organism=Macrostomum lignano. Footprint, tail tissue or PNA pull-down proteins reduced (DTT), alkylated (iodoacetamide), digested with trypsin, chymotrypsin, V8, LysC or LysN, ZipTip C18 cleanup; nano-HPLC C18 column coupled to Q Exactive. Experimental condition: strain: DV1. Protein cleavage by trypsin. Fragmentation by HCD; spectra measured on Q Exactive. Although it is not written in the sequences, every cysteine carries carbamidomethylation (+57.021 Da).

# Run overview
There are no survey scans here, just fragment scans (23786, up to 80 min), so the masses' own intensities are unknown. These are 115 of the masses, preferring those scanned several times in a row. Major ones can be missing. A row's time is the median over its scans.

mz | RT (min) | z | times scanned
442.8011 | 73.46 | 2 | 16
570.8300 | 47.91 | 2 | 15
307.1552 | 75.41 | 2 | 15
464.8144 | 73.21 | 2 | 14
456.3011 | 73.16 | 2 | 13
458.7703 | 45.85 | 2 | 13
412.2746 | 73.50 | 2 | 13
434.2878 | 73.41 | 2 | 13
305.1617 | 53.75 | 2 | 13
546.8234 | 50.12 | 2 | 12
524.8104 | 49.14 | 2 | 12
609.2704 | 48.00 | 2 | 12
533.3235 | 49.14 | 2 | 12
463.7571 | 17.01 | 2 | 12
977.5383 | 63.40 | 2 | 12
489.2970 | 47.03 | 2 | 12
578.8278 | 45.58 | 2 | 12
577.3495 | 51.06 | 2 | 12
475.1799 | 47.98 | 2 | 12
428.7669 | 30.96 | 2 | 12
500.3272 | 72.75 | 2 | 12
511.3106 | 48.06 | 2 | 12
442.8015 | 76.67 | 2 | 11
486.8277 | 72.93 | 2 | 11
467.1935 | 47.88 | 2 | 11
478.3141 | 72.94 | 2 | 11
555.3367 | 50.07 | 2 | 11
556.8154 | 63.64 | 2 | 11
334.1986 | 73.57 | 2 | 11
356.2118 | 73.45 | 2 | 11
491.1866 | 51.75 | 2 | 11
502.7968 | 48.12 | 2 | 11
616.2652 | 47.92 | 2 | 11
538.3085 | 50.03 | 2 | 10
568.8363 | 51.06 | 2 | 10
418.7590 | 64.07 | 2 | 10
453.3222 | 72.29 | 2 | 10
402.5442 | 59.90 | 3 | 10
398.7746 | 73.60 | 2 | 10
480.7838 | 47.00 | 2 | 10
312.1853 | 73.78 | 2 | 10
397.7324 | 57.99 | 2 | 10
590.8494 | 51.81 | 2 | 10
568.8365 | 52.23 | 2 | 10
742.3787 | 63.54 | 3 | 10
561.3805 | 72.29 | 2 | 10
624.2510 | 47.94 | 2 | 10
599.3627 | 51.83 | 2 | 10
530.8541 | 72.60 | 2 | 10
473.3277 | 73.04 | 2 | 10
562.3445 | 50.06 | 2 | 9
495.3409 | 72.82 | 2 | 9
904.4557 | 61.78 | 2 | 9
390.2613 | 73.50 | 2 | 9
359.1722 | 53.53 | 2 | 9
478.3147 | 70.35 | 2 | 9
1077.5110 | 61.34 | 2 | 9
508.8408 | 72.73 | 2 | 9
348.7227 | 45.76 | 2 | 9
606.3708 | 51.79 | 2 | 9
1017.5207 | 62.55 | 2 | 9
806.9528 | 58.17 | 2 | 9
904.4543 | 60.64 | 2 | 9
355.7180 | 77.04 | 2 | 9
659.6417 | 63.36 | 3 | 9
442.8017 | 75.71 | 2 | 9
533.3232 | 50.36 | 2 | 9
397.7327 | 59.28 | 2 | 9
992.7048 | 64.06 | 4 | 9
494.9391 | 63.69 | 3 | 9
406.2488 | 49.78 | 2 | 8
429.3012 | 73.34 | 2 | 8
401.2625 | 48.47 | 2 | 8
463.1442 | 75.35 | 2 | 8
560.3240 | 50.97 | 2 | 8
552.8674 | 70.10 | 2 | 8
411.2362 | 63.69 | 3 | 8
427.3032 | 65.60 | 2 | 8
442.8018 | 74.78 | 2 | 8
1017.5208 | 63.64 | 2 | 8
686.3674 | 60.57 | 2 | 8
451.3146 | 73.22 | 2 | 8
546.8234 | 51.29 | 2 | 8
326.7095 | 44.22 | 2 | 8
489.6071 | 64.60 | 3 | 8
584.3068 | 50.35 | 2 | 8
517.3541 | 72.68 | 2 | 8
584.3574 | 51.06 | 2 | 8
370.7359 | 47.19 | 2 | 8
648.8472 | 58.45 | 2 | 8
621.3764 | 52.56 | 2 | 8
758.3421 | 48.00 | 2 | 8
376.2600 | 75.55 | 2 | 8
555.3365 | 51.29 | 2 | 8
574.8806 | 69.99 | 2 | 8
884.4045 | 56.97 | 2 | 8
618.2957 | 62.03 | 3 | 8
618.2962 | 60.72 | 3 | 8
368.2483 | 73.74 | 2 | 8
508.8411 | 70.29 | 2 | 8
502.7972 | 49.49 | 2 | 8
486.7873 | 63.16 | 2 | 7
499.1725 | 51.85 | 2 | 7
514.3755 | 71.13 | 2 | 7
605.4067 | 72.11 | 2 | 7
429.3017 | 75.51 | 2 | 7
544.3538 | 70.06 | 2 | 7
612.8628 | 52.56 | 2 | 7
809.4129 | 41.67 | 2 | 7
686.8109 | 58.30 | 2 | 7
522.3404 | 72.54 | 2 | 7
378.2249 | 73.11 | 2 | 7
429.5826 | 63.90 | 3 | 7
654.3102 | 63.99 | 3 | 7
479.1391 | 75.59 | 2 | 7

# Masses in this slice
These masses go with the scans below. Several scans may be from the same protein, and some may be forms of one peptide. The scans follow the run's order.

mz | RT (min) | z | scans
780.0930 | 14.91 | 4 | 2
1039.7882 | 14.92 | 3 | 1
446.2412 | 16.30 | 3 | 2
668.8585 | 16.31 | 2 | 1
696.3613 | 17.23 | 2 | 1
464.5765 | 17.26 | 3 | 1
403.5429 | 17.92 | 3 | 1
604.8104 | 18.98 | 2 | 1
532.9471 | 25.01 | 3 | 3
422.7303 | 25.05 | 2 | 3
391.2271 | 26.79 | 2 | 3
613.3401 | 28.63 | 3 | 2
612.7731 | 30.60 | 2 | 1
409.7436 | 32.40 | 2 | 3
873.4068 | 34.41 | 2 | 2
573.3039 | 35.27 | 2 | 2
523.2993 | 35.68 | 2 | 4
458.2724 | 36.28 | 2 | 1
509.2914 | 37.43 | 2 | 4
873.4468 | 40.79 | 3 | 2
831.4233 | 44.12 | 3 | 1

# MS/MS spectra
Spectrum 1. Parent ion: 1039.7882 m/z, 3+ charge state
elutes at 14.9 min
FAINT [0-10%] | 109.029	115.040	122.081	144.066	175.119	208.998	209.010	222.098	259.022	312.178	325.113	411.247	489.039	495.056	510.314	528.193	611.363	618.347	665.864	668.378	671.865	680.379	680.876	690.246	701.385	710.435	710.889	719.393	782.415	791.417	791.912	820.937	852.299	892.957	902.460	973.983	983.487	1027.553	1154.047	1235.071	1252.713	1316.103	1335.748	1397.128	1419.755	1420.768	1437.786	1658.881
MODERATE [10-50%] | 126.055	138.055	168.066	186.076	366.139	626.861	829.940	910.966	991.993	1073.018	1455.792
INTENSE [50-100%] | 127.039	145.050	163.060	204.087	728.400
Peak identities: y1 +R (175.119) | y2 +H (312.178) | y3 +V (411.247) | y4 +V (510.314) | y5 +T (611.363) | y6 +V (710.435) | ox HexNAc fragment (138.055) | ox HexNAc fragment (144.066) | ox HexNAc-2H2O (168.066) | ox HexNAc-H2O (186.076) | ox HexNAc (204.087) | ox HexHexNAc (366.139) | ox Hex2HexNAc (528.193) | Y0++ (626.861) | Y1++ (728.400) | Y2++ (829.940) | Y3++ (910.966) | Y4++ (991.993) | Y5++ (1073.018) | Y0 (1252.713) | Y1 (1455.792) | Y2 (1658.881)
Leading candidate: VSNKN[Glycan:HexNAc2Hex9]VTVVHR (90%)
Source protein: VWFD domain-containing protein (BOX15_Mlig008746g5, A0A267G4B8)

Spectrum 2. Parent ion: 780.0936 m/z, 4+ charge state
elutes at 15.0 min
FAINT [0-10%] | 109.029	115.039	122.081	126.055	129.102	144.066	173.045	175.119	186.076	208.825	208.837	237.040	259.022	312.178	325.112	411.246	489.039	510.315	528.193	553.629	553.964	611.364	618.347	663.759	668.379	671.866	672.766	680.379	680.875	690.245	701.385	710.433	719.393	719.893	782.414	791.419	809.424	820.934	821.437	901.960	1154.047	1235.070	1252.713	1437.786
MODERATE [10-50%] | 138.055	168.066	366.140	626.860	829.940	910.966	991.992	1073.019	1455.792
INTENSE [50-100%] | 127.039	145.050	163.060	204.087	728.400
Peak identities: y1 +R (175.119) | y2 +H (312.178) | y3 +V (411.246) | y4 +V (510.315) | y5 +T (611.364) | y6 +V (710.433) | ox HexNAc fragment (138.055) | ox HexNAc fragment (144.066) | ox HexNAc-2H2O (168.066) | ox HexNAc-H2O (186.076) | ox HexNAc (204.087) | ox HexHexNAc (366.140) | ox Hex2HexNAc (528.193) | Y2+++ (553.629) | Y0++ (626.860) | Y1++ (728.400) | Y2++ (829.940) | Y3++ (910.966) | Y4++ (991.992) | Y5++ (1073.019) | Y0 (1252.713) | Y1 (1455.792) | Y2+++ 13C (553.964)
Leading candidate: VSNKN[Glycan:HexNAc2Hex9]VTVVHR (90%)
Source protein: VWFD domain-containing protein (BOX15_Mlig008746g5, A0A267G4B8)

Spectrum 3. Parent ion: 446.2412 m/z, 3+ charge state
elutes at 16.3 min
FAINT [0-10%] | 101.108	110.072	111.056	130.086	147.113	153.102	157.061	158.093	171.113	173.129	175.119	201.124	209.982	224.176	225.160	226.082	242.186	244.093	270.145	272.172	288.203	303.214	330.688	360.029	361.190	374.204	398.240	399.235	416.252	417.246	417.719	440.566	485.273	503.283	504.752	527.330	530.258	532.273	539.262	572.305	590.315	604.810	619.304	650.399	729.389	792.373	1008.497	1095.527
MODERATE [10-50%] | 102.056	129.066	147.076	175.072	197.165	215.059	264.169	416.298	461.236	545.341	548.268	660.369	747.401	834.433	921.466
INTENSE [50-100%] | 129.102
Peak identities: y1 +K (147.113) | y2 +R (303.214) | y3 +L (416.298) | y4 +E (545.341) | y5 +D (660.369) | y5++ (330.688) | y6 +S (747.401) | y6++ (374.204) | y7 +S (834.433) | y7++ (417.719) | y8 +S (921.466) | y8++ (461.236) | y9 +S (1008.497) | y9++ (504.752) | y10 +S (1095.527) | y10++ (548.268) | y11++ +L (604.810) | b2 +KL (242.186) | b4 +SS (416.252) | b5 +S (503.283) | b6 +S (590.315) | b8 +SD (792.373) | y1-H2O (129.102) | y1-NH3 (130.086) | y4-H2O (527.330) | y4-H2O++ (264.169) | y6-H2O (729.389) | y10-H2O++ (539.262) | b2-H2O (224.176) | b2-NH3 (225.160) | b4-H2O (398.240) | b5-H2O (485.273) | b6-H2O (572.305) | a1 (101.108) | precursor-NH3+++ (440.566) | int SS-CO (147.076) | int SS-H2O (157.061) | int LS-CO (173.129) | int SS (175.072) | int LS (201.124) | int ELR (399.235) | E immonium (102.056)
Leading candidate: KLSSSSSDELRK (99%)
Source protein: VWFD domain-containing protein (BOX15_Mlig008746g5, A0A267G4B8)

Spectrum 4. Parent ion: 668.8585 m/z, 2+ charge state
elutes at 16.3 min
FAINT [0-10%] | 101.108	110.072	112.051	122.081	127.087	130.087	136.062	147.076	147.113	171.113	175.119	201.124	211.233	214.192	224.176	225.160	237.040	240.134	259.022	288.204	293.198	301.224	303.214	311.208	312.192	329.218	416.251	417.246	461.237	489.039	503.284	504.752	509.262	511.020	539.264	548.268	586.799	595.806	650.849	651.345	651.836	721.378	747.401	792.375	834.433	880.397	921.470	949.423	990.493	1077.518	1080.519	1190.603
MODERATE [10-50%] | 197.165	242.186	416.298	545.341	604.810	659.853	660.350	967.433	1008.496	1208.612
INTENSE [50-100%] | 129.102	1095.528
The same neutral mass as scan 3, in a different charge state and at about the same time. The peaks in common include that scan's y7, y8, y8++, y9, y9++, y10, y10++ and y11++.
Peak identities: y1 +K (147.113) | y2 +R (303.214) | y3 +L (416.298) | y4 +E (545.341) | y6 +SD (747.401) | y7 +S (834.433) | y8 +S (921.470) | y8++ (461.237) | y9 +S (1008.496) | y9++ (504.752) | y10 +S (1095.528) | y10++ (548.268) | y11 +L (1208.612) | y11++ (604.810) | b2 +KL (242.186) | b3 +S (329.218) | b4 +S (416.251) | b5 +S (503.284) | b8 +SSD (792.375) | b11 +ELR (1190.603) | b11++ (595.806) | y1-H2O (129.102) | y1-NH3 (130.087) | y9-H2O (990.493) | y10-H2O (1077.518) | y10-H2O++ (539.264) | b2-H2O (224.176) | b2-NH3 (225.160) | b3-H2O (311.208) | b3-NH3 (312.192) | b11-H2O++ (586.799) | a1 (101.108) | a2 (214.192) | a3 (301.224) | precursor-H2O++ (659.853) | precursor-NH3++ (660.350) | int LS (201.124)
Leading candidate: KLSSSSSDELRK (99%)
Source protein: VWFD domain-containing protein (BOX15_Mlig008746g5, A0A267G4B8)

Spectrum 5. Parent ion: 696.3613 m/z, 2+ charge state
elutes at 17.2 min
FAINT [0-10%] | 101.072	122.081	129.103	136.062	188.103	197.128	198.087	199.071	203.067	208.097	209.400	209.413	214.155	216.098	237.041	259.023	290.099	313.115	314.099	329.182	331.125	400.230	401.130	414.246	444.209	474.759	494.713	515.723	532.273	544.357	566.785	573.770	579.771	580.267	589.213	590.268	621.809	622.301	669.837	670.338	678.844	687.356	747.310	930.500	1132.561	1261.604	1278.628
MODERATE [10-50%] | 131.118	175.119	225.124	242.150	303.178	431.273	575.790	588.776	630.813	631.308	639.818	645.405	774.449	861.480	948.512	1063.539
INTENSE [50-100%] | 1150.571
Peak identities: y1 +R (175.119) | y2 +Q (303.178) | y3 +K (431.273) | y4 +I (544.357) | y5 +T (645.405) | y6 +E (774.449) | y7 +S (861.480) | y8 +S (948.512) | y8++ (474.759) | y9 +D (1063.539) | y9++ (532.273) | y10 +S (1150.571) | y10++ (575.790) | y11 +Q (1278.628) | y11++ (639.818) | b2 +IQ (242.150) | b3 +S (329.182) | b4 +D (444.209) | b7 +SSE (747.310) | y3-NH3 (414.246) | y8-H2O (930.500) | y10-H2O (1132.561) | y10-H2O++ (566.785) | y11-NH3 (1261.604) | y11-H2O++ (630.813) | y11-NH3++ (631.308) | b2-NH3 (225.124) | a2 (214.155) | precursor-H2O++ (687.356) | int QS-CO (188.103) | int QS-H2O (198.087) | int SD (203.067) | int QS (216.098) | int SDS (290.099) | int QSD-H2O (313.115) | int QSD (331.125) | Q immonium (101.072)
Leading candidate: IQSDSSETIKQR (99%)
Source protein: VWFD domain-containing protein (BOX15_Mlig008746g5, A0A267G4B8)

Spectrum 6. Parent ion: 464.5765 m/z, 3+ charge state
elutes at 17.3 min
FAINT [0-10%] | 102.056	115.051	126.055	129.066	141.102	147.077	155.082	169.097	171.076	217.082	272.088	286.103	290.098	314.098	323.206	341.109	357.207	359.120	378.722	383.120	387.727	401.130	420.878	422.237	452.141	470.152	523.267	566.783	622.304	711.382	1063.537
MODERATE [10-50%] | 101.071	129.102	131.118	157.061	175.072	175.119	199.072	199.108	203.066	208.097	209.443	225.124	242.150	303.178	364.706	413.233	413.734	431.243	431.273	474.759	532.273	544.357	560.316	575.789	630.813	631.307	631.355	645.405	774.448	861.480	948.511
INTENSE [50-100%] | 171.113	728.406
The same neutral mass as scan 5, at another charge and at about the same time. The peaks in common include scan 5's y5, y6, y7, y8, y8++, y9, y9++ and y10++.
Peak identities: y1 +R (175.119) | y2 +Q (303.178) | y3 +K (431.273) | y4 +I (544.357) | y5 +T (645.405) | y5++ (323.206) | y6 +E (774.448) | y6++ (387.727) | y7 +S (861.480) | y7++ (431.243) | y8 +S (948.511) | y8++ (474.759) | y9 +D (1063.537) | y9++ (532.273) | y10++ +S (575.789) | b2 +IQ (242.150) | y6-H2O++ (378.722) | y7-H2O++ (422.237) | y9-H2O++ (523.267) | y10-H2O++ (566.783) | y11-H2O++ (630.813) | y11-NH3++ (631.307) | b2-NH3 (225.124) | int SS-CO (147.077) | int SS-H2O (157.061) | int SS (175.072) | int SE-H2O (199.072) | int SD (203.066) | int SE (217.082) | int SDS-H2O (272.088) | int SDS (290.098) | Q immonium (101.071) | E immonium (102.056)
Leading candidate: IQSDSSETIKQR (99%)
Source protein: VWFD domain-containing protein (BOX15_Mlig008746g5, A0A267G4B8)

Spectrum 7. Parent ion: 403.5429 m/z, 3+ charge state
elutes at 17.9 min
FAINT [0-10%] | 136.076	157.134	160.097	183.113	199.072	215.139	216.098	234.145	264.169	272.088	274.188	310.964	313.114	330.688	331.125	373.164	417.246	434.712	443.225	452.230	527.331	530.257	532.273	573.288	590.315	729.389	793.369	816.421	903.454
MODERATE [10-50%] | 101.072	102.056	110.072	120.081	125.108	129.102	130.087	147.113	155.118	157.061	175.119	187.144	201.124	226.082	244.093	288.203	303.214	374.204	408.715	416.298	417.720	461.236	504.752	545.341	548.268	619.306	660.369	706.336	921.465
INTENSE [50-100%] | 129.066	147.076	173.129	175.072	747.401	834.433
Against scan 3, this peptide measures about 128.09 Da lighter. Shared peaks include that scan's y6, y6++, y7, y7++, y8, y8++, y9++ and y10++.
Peak identities: y1 +K (147.113) | y2 +R (303.214) | y3 +L (416.298) | y4 +E (545.341) | y5 +D (660.369) | y5++ (330.688) | y6 +S (747.401) | y6++ (374.204) | y7 +S (834.433) | y7++ (417.720) | y8 +S (921.465) | y8++ (461.236) | y9++ +S (504.752) | y10++ +S (548.268) | b2 +LS (201.124) | y1-H2O (129.102) | y1-NH3 (130.087) | y4-H2O (527.331) | y4-H2O++ (264.169) | y6-H2O (729.389) | y7-H2O (816.421) | y7-H2O++ (408.715) | y8-H2O (903.454) | y8-H2O++ (452.230) | b2-H2O (183.113) | a2 (173.129) | int SS-CO (147.076) | int SS-H2O (157.061) | int SS (175.072) | E immonium (102.056)
Leading candidate: LSSSSSDELRK (99%)
Source protein: VWFD domain-containing protein (BOX15_Mlig008746g5, A0A267G4B8)

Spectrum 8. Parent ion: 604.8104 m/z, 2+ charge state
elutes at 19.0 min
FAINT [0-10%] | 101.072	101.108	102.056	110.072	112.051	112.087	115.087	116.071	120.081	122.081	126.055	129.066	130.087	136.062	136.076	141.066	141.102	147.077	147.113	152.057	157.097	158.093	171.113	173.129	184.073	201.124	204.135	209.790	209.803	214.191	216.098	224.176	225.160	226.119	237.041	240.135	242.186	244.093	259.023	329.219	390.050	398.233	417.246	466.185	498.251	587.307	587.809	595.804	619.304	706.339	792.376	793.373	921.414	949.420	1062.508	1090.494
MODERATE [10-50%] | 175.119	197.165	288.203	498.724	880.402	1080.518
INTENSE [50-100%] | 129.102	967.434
Compared with scan 3, the neutral mass is about 128.10 Da lighter. Recurring here: scan 3's b2 and b8. Moved by the same mass: scan 3's y2 to 175.119 (y1 here), y3 to 288.203 (y2 here), y4 to 417.246 (y3 here), y6 to 619.304 (y5 here), y7 to 706.339 (y6 here).
Peak identities: y1 +R (175.119) | y2 +L (288.203) | y3 +E (417.246) | y5 +SD (619.304) | y6 +S (706.339) | y7 +S (793.373) | y8 +S (880.402) | y9 +S (967.434) | y10 +L (1080.518) | b2 +KL (242.186) | b3 +S (329.219) | b8 (792.376) | b9 +E (921.414) | y1-NH3 (158.093) | y9-H2O (949.420) | y10-H2O (1062.508) | b2-H2O (224.176) | b2-NH3 (225.160) | a1 (101.108) | a2 (214.191) | precursor-H2O++ (595.804) | int LS-CO (173.129) | int LS (201.124) | E immonium (102.056) | R-NH3 immonium (112.087)
Leading candidate: KLSSSSSDELR (99%)
Source protein: VWFD domain-containing protein (BOX15_Mlig008746g5, A0A267G4B8)

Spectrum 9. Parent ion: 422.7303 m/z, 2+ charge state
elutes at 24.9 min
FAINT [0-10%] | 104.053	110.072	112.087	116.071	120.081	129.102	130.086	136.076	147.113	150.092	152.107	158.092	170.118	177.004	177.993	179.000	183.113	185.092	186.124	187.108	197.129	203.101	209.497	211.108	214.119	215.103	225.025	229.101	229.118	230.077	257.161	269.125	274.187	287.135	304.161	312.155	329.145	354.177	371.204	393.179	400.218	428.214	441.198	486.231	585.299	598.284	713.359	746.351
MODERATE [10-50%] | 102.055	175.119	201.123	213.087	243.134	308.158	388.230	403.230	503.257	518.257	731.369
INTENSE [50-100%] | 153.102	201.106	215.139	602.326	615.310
Peak identities: y1 +R (175.119) | y2 +V (274.187) | y3 +N (388.230) | y4 +D (503.257) | y5 +V (602.326) | y6 +E (731.369) | b2 +LE (243.134) | y1-NH3 (158.092) | y2-NH3 (257.161) | y3-NH3 (371.204) | y4-NH3 (486.231) | y5-NH3 (585.299) | y6-H2O (713.359) | a2 (215.139) | int NV-CO (186.124) | int VD-CO (187.108) | int EV-CO (201.123) | int EV-H2O (211.108) | int NV (214.119) | int VD (215.103) | int EV (229.118) | int DN (230.077) | int VDN (329.145) | int VDNV (428.214) | E immonium (102.055) | R-NH3 immonium (112.087)
Leading candidate: LEVDNVR (99%)
Source protein: VWFD domain-containing protein (BOX15_Mlig008746g5, A0A267G4B8)

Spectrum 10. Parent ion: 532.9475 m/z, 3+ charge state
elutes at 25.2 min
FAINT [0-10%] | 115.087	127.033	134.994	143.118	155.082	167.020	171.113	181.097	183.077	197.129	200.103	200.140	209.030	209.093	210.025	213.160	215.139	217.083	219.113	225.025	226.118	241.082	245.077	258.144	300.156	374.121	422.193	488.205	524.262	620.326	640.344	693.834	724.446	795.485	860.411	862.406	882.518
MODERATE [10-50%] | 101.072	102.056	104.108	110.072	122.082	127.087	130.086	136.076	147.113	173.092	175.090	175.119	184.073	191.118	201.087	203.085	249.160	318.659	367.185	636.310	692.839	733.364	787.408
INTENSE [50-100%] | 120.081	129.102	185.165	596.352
Peak identities: y1 +R (175.119) | y5 (596.352) | y6 +K (724.446) | y7 +A (795.485) | y8 +S (882.518) | y12++ (692.839) | b2 +VI (213.160) | a2 (185.165) | Q immonium (101.072) | E immonium (102.056)
Leading candidate: VIEDEESAKPPQVR (90%)
Source protein: VWFD domain-containing protein (BOX15_Mlig008746g5, A0A267G4B8)

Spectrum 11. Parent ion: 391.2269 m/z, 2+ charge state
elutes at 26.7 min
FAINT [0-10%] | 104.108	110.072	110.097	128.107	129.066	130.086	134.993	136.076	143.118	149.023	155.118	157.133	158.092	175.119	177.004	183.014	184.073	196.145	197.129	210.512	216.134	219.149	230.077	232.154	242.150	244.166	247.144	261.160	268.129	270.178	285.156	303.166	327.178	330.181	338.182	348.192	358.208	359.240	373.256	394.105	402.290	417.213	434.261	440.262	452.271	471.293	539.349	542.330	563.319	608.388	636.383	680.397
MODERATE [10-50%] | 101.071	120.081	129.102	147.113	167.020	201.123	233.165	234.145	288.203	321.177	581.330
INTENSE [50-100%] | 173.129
Peak identities: y1 +K (147.113) | y2 +S (234.145) | y3 +S (321.177) | y4 +I (434.261) | y5 +F (581.330) | y6 +V (680.397) | b2 +TV (201.123) | b3 +F (348.192) | y1-H2O (129.102) | y1-NH3 (130.086) | y2-H2O (216.134) | y3-H2O (303.166) | y5-H2O (563.319) | b3-H2O (330.181) | a2 (173.129) | int VF-CO (219.149) | int FI-CO (233.165) | int VF (247.144) | int FI (261.160) | F immonium (120.081)
Leading candidate: TVFISSK (99%)
Source protein: VWFD domain-containing protein (BOX15_Mlig008746g5, A0A267G4B8)

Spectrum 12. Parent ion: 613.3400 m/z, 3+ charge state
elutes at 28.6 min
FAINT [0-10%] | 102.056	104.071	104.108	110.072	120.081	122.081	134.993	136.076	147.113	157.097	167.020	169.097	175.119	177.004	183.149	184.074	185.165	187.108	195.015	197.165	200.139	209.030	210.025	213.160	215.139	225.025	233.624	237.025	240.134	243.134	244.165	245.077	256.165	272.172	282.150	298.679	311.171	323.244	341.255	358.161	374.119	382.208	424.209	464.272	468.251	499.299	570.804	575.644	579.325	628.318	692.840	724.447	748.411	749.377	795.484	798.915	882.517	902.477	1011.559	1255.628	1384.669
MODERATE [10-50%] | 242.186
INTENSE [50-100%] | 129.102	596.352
Against scan 10, the neutral mass is about 241.18 Da heavier. Shared peaks include scan 10's y1, y5, y6, y7, y8 and y12++.
Peak identities: y1 +R (175.119) | y4 +PQV (499.299) | y5 +P (596.352) | y5++ (298.679) | y6 +K (724.447) | y7 +A (795.484) | y8 +S (882.517) | y9 +E (1011.559) | y10++ +E (570.804) | y11 +D (1255.628) | y11++ (628.318) | y12 +E (1384.669) | y12++ (692.840) | y13++ +I (749.377) | y14++ +V (798.915) | y15+++ +K (575.644) | b2 +LK (242.186) | b3 +V (341.255) | y5-NH3 (579.325) | b3-H2O (323.244) | int IED (358.161) | int EDE (374.119) | E immonium (102.056)
Leading candidate: LKVIEDEESAKPPQVR (99%)
Source protein: VWFD domain-containing protein (BOX15_Mlig008746g5, A0A267G4B8)

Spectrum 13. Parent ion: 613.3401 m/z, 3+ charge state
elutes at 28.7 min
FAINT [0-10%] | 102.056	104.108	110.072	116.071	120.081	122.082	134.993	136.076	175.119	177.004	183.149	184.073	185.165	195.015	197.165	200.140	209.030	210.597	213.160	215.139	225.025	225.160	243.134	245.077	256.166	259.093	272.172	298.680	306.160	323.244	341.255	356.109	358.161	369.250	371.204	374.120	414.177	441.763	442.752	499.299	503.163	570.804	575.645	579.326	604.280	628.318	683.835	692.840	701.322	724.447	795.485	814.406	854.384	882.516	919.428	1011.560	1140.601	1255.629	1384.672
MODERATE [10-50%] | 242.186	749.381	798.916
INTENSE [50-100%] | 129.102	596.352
Same precursor as scan 12 and at about the same time. The peaks in common include scan 12's y10++, y11, y11++, y12, y12++, y13++, y14++ and y15+++.
Peak identities: y1 +R (175.119) | y4 +PQV (499.299) | y5 +P (596.352) | y5++ (298.680) | y6 +K (724.447) | y7 +A (795.485) | y8 +S (882.516) | y8++ (441.763) | y9 +E (1011.560) | y10 +E (1140.601) | y10++ (570.804) | y11 +D (1255.629) | y11++ (628.318) | y12 +E (1384.672) | y12++ (692.840) | y13++ +I (749.381) | y14++ +V (798.916) | y15+++ +K (575.645) | b2 +LK (242.186) | b3 +V (341.255) | y5-NH3 (579.326) | y12-H2O++ (683.835) | b2-NH3 (225.160) | b3-H2O (323.244) | int VI-CO (185.165) | int AK (200.140) | int VI (213.160) | int IE-CO (215.139) | int IE (243.134) | int ED (245.077) | int EE (259.093) | int EDE-H2O (356.109) | int IED (358.161) | int EDE (374.120) | int EDEE (503.163) | E immonium (102.056)
Leading candidate: LKVIEDEESAKPPQVR (99%)
Source protein: VWFD domain-containing protein (BOX15_Mlig008746g5, A0A267G4B8)

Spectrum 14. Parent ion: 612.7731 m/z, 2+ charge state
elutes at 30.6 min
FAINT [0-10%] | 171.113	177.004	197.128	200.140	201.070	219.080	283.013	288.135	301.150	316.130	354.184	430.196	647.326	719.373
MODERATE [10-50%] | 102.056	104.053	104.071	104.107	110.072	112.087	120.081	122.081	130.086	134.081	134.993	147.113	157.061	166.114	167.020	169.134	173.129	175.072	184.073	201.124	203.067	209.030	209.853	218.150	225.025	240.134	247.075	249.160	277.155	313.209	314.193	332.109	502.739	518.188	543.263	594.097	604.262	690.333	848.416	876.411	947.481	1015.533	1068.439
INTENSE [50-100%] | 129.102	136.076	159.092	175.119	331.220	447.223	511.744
Peak identities: y1 +R (175.119) | y2 +R (331.220) | y5++ +FND (354.184) | y6++ +W (447.223) | y7++ +E (511.744) | b2 +SD (203.067) | b3 +E (332.109) | b4 +W (518.188) | y2-H2O (313.209) | y2-NH3 (314.193) | y4-NH3 (543.263) | y5-NH3 (690.333) | y6-NH3 (876.411) | y7-H2O++ (502.739) | a2 (175.072) | precursor-NH3++ (604.262) | int EW-CO (288.135) | int EW (316.130) | E immonium (102.056) | R-NH3 immonium (112.087) | F immonium (120.081) | W immonium (159.092)
Leading candidate: SDEWFNDRR (99%)
Source protein: VWFD domain-containing protein (BOX15_Mlig008746g5, A0A267G4B8)

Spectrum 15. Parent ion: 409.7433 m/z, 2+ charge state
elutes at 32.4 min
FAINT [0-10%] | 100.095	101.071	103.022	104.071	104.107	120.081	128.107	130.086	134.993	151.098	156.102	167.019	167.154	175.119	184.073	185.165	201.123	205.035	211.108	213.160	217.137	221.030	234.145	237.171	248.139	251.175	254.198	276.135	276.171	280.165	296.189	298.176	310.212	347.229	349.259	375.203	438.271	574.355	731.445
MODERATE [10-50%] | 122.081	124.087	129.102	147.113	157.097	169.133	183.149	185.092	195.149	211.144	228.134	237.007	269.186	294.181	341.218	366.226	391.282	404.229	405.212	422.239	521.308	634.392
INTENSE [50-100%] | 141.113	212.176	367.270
Peak identities: y1 +K (147.113) | y2 +F (294.181) | y3 +Q (422.239) | y4 +V (521.308) | y5 +I (634.392) | y6 +P (731.445) | y6++ (366.226) | b2 +SP (185.092) | b3 +I (298.176) | y1-H2O (129.102) | y1-NH3 (130.086) | y2-H2O (276.171) | y3-H2O (404.229) | y3-NH3 (405.212) | b3-H2O (280.165) | a2 (157.097) | int PIV (310.212) | int IVQ (341.218) | int VQF (375.203) | int PIVQ (438.271) | Q immonium (101.071) | F immonium (120.081)
Leading candidate: SPIVQFK (99%)
Source protein: VWFD domain-containing protein (BOX15_Mlig008746g5, A0A267G4B8)

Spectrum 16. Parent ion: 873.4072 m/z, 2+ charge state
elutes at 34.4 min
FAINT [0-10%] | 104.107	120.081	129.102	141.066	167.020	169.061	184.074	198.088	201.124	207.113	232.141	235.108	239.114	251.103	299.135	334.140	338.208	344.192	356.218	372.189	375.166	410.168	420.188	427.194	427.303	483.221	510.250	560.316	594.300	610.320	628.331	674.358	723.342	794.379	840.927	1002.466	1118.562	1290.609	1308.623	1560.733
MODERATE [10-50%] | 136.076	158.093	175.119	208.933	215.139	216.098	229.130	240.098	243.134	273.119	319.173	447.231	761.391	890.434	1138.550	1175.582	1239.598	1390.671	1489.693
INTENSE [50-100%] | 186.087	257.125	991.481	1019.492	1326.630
Peak identities: y1 +R (175.119) | y2 +G (232.141) | y3 +S (319.173) | y4 +Q (447.231) | y5 +I (560.316) | y6 +N (674.358) | y7 +S (761.391) | y8 +E (890.434) | y9 +T (991.481) | y10 +F (1138.550) | y11 +T (1239.598) | y12 +S (1326.630) | y13 +Y (1489.693) | y14 +A (1560.733) | b2 +NA (186.087) | b3 +A (257.125) | b4 +Y (420.188) | y12-H2O (1308.623) | b2-NH3 (169.061) | b3-H2O (239.114) | b3-NH3 (240.098) | a2 (158.093) | a3 (229.130) | int QS-H2O (198.088) | int AY-CO (207.113) | int QS (216.098) | int AY (235.108) | int YS (251.103) | int QSG (273.119) | F immonium (120.081) | Y immonium (136.076)
Leading candidate: NAAYSTFTESNIQSGR (99%)
Source protein: VWFD domain-containing protein (BOX15_Mlig008746g5, A0A267G4B8)

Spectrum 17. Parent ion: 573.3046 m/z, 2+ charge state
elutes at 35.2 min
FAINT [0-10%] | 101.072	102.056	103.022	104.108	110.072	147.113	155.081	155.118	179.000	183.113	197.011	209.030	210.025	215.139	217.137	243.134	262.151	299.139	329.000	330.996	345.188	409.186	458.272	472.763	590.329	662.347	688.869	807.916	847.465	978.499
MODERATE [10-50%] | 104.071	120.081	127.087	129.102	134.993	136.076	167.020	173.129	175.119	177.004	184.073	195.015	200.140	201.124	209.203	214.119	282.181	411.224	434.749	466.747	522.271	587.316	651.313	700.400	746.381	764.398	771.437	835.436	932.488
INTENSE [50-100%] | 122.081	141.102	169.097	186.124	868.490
Peak identities: y1 +R (175.119) | y3 +SM[Oxidation] (409.186) | y4 +I (522.271) | y5 +E (651.313) | y6 +L (764.398) | y7 +A (835.436) | y8 +P (932.488) | y8++ (466.747) | b2 +NV (214.119) | y3-CH4SO (345.188) | y4-CH4SO (458.272) | y5-CH4SO (587.316) | y6-CH4SO (700.400) | y6-H2O (746.381) | y7-CH4SO (771.437) | y8-CH4SO (868.490) | y8-CH4SO++ (434.749) | a2 (186.124) | int PAL (282.181) | int PALE (411.224) | E immonium (102.056)
Leading candidate: NVPALEISM[Oxidation]R (99%)
Source protein: VWFD domain-containing protein (BOX15_Mlig008746g5, A0A267G4B8)

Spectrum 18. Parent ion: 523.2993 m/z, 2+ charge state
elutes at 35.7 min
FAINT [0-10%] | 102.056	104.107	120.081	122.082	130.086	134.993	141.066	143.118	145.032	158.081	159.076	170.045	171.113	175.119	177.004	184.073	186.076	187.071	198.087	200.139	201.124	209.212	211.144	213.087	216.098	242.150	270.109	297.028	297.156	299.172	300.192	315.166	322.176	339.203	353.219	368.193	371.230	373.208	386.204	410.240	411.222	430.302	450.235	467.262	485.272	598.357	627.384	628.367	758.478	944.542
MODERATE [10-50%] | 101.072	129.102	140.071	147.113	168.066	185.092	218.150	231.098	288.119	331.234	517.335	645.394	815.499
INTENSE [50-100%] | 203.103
Peak identities: y1 +K (147.113) | y2 +A (218.150) | y3 +L (331.234) | y4 +V (430.302) | y5 +S (517.335) | y6 +Q (645.394) | y7 +L (758.478) | y8 +G (815.499) | y9 +E (944.542) | b2 +TE (231.098) | b3 +G (288.119) | y1-H2O (129.102) | y1-NH3 (130.086) | y2-H2O (200.139) | y2-NH3 (201.124) | y6-H2O (627.384) | y6-NH3 (628.367) | y7-NH3++ (371.230) | b2-H2O (213.087) | b3-H2O (270.109) | a2 (203.103) | int GL-CO (143.118) | int EG-CO (159.076) | int GL (171.113) | int EG (187.071) | int QS-H2O (198.087) | int QS (216.098) | int LQ (242.150) | int QSV-H2O (297.156) | int GLQ (299.172) | int SVL (300.192) | int QSV (315.166) | int GLQS (386.204) | Q immonium (101.072) | E immonium (102.056)
Leading candidate: TEGLQSVLAK (99%)
Source protein: VWFD domain-containing protein (BOX15_Mlig008746g5, A0A267G4B8)

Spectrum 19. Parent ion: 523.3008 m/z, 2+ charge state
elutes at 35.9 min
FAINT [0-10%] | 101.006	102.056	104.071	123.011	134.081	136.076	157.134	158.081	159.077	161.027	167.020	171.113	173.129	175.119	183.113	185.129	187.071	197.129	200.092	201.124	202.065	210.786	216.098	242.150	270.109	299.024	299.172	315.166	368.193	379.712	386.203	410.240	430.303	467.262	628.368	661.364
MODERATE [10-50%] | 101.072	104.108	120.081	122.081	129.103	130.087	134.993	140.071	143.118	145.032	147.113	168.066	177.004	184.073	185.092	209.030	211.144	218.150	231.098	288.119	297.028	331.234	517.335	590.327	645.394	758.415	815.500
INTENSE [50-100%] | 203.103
Same precursor as scan 18 and at about the same time. Shared peaks include scan 18's b3, y1, y2, y3, y4, y5, y6 and y8.
Peak identities: y1 +K (147.113) | y2 +A (218.150) | y3 +L (331.234) | y4 +V (430.303) | y5 +S (517.335) | y6 +Q (645.394) | y8 +GL (815.500) | b2 +TE (231.098) | b3 +G (288.119) | y1-H2O (129.103) | y1-NH3 (130.087) | y2-NH3 (201.124) | y6-NH3 (628.368) | b3-H2O (270.109) | a2 (203.103) | int GL-CO (143.118) | int LA-CO (157.134) | int EG-CO (159.077) | int GL (171.113) | int LA (185.129) | int EG (187.071) | int QS (216.098) | int LQ (242.150) | int GLQ (299.172) | int QSV (315.166) | int GLQS (386.203) | Q immonium (101.072) | E immonium (102.056)
Leading candidate: TEGLQSVLAK (99%)
Source protein: VWFD domain-containing protein (BOX15_Mlig008746g5, A0A267G4B8)

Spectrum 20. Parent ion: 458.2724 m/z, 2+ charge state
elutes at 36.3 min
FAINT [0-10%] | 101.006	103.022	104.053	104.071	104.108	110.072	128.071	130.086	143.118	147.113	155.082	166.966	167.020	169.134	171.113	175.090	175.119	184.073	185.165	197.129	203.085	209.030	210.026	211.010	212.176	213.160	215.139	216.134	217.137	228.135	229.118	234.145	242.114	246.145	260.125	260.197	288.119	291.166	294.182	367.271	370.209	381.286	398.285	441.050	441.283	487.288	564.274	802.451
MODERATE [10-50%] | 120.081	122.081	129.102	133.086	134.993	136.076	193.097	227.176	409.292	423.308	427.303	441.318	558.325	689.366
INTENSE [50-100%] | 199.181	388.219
Peak identities: y1 +K (147.113) | y2 +S (234.145) | y3 +G (291.166) | y4 +P (388.219) | y5 +V (487.288) | y6 +A (558.325) | y7 +M (689.366) | y8 +L (802.451) | b2 +LL (227.176) | y1-H2O (129.102) | y1-NH3 (130.086) | y2-H2O (216.134) | y4-H2O (370.209) | a2 (199.181) | int AV-CO (143.118) | int PG (155.082) | int VP-CO (169.134) | int AV (171.113) | int MA-CO (175.090) | int VP (197.129) | int MA (203.085) | int PGS (242.114) | M immonium (104.053)
Leading candidate: LLMAVPGSK (99%)
Source protein: VWFD domain-containing protein (BOX15_Mlig008746g5, A0A267G4B8)

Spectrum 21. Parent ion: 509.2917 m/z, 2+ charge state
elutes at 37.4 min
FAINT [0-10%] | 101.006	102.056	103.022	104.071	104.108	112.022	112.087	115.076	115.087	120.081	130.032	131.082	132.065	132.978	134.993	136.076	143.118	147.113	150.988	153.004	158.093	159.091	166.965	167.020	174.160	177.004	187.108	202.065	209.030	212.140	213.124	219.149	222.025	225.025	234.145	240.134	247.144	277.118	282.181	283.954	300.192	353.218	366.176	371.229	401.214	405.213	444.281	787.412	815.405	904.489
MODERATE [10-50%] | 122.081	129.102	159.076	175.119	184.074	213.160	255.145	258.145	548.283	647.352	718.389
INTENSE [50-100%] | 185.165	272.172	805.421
Peak identities: y1 +R (175.119) | y2 +P (272.172) | y3 +E (401.214) | y4 +F (548.283) | y5 +V (647.352) | y6 +A (718.389) | y7 +S (805.421) | y8 +V (904.489) | b2 +LV (213.160) | b3 +S (300.192) | b4 +A (371.229) | y1-NH3 (158.093) | y2-NH3 (255.145) | y7-H2O (787.412) | b3-H2O (282.181) | b4-H2O (353.218) | a2 (185.165) | int SA-CO (131.082) | int SA (159.076) | int VS (187.108) | int VF-CO (219.149) | int VSA-H2O (240.134) | int VF (247.144) | int VSA (258.145) | int FE (277.118) | int SAVF (405.213) | E immonium (102.056) | R-NH3 immonium (112.087) | F immonium (120.081)
Leading candidate: LVSAVFEPR (99%)
Source protein: VWFD domain-containing protein (BOX15_Mlig008746g5, A0A267G4B8)

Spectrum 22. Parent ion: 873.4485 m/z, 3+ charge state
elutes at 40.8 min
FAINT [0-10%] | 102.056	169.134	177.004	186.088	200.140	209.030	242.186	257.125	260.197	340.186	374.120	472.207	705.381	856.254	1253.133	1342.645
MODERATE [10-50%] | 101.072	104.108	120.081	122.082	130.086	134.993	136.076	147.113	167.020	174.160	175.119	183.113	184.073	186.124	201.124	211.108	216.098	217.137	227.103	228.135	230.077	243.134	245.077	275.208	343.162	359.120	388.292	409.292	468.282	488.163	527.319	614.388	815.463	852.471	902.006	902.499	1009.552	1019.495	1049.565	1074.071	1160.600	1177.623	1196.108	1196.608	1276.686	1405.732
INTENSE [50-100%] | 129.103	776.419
Peak identities: y1 +K (147.113) | y2 +K (275.208) | y3 +L (388.292) | y5 +PE (614.388) | y7 +SN (815.463) | y8 +S (902.499) | y9 +F (1049.565) | y10 +Q (1177.623) | y11 +V (1276.686) | y12 +E (1405.732) | y15++ +GKI (852.471) | y16++ +V (902.006) | y18++ +SQ (1009.552) | y19++ +E (1074.071) | y21++ +DE (1196.108) | y22++ +N (1253.133) | b2 +IN (228.135) | b3 +D (343.162) | b4 +E (472.207) | b12 (1342.645) | y1-H2O (129.103) | y1-NH3 (130.086) | y10-NH3 (1160.600) | b2-NH3 (211.108) | a2 (200.140) | int GK (186.124) | int SQ (216.098) | int PE (227.103) | int ND (230.077) | int KI (242.186) | int IE (243.134) | int DE (245.077) | int PEL (340.186) | int NDE (359.120) | int DEE (374.120) | int PELK (468.282) | int NDEE (488.163) | Q immonium (101.072) | E immonium (102.056) | F immonium (120.081) | y21++ 13C (1196.608)
Leading candidate: INDEESQVGKIEVQFSSNPELKK (99%)
Source protein: VWFD domain-containing protein (BOX15_Mlig008746g5, A0A267G4B8)

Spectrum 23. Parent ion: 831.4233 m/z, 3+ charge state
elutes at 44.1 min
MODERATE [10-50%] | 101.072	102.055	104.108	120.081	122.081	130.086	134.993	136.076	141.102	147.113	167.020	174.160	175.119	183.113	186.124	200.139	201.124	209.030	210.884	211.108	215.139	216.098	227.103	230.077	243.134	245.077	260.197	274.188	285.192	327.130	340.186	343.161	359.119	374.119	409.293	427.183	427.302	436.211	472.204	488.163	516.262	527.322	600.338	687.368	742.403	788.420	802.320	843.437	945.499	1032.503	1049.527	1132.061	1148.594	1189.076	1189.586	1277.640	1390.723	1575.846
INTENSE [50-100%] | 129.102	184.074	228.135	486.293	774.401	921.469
Peak identities: y1 +K (147.113) | y2 +L (260.197) | y4 +PE (486.293) | y5 +N (600.338) | y6 +S (687.368) | y7 +S (774.401) | y8 +F (921.469) | y9 +Q (1049.527) | y10 +V (1148.594) | y11 +E (1277.640) | y12 +I (1390.723) | y14 +GK (1575.846) | y14++ (788.420) | y17++ +SQV (945.499) | y20++ +DEE (1132.061) | y21++ +N (1189.076) | b2 +IN (228.135) | b3 +D (343.161) | b4 +E (472.204) | y1-H2O (129.102) | y1-NH3 (130.086) | y9-NH3 (1032.503) | y9-H2O++ (516.262) | b2-NH3 (211.108) | a2 (200.139) | int GK (186.124) | int IE-CO (215.139) | int SQ (216.098) | int PE (227.103) | int ND (230.077) | int IE (243.134) | int DE (245.077) | int VGK (285.192) | int PEL (340.186) | int NDE (359.119) | int DEE (374.119) | int NDEE (488.163) | Q immonium (101.072) | E immonium (102.055) | F immonium (120.081) | y21++ 13C (1189.586)
Leading candidate: INDEESQVGKIEVQFSSNPELK with an M+2 precursor (99%)
Source protein: VWFD domain-containing protein (BOX15_Mlig008746g5, A0A267G4B8)

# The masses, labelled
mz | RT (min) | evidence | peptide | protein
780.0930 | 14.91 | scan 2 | VSNKN[Glycan:HexNAc2Hex9]VTVVHR | VWFD domain-containing protein (A0A267G4B8)
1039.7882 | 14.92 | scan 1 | VSNKN[Glycan:HexNAc2Hex9]VTVVHR | VWFD domain-containing protein (A0A267G4B8)
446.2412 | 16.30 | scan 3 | KLSSSSSDELRK | VWFD domain-containing protein (A0A267G4B8)
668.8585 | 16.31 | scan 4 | KLSSSSSDELRK | VWFD domain-containing protein (A0A267G4B8)
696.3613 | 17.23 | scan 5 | IQSDSSETIKQR | VWFD domain-containing protein (A0A267G4B8)
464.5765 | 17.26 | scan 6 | IQSDSSETIKQR | VWFD domain-containing protein (A0A267G4B8)
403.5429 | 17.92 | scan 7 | LSSSSSDELRK | VWFD domain-containing protein (A0A267G4B8)
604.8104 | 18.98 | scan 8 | KLSSSSSDELR | VWFD domain-containing protein (A0A267G4B8)
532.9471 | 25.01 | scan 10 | VIEDEESAKPPQVR | VWFD domain-containing protein (A0A267G4B8)
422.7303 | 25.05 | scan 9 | LEVDNVR | VWFD domain-containing protein (A0A267G4B8)
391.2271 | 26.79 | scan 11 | TVFISSK | VWFD domain-containing protein (A0A267G4B8)
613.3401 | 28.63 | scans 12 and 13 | LKVIEDEESAKPPQVR | VWFD domain-containing protein (A0A267G4B8)
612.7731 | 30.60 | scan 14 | SDEWFNDRR | VWFD domain-containing protein (A0A267G4B8)
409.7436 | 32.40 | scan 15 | SPIVQFK | VWFD domain-containing protein (A0A267G4B8)
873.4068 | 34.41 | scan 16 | NAAYSTFTESNIQSGR | VWFD domain-containing protein (A0A267G4B8)
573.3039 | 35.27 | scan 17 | NVPALEISM[Oxidation]R | VWFD domain-containing protein (A0A267G4B8)
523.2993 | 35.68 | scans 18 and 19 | TEGLQSVLAK | VWFD domain-containing protein (A0A267G4B8)
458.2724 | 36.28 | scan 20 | LLMAVPGSK | VWFD domain-containing protein (A0A267G4B8)
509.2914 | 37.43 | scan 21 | LVSAVFEPR | VWFD domain-containing protein (A0A267G4B8)
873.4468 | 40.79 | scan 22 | INDEESQVGKIEVQFSSNPELKK | VWFD domain-containing protein (A0A267G4B8)
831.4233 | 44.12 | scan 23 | INDEESQVGKIEVQFSSNPELK with an M+2 precursor | VWFD domain-containing protein (A0A267G4B8)

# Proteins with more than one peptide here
- Scans 1, 2, 3, 4, 5, 6, 7, 8, 9, 10, 11, 12, 13, 14, 15, 16, 17, 18, 19, 20, 21, 22 and 23: 18 peptides of VWFD domain-containing protein (BOX15_Mlig008746g5, A0A267G4B8). These scans cover residues 854-873, 938-949, 1072-1103, 1106-1116, 1182-1232, 1285-1293 and 1300-1322 of its 2152 residues.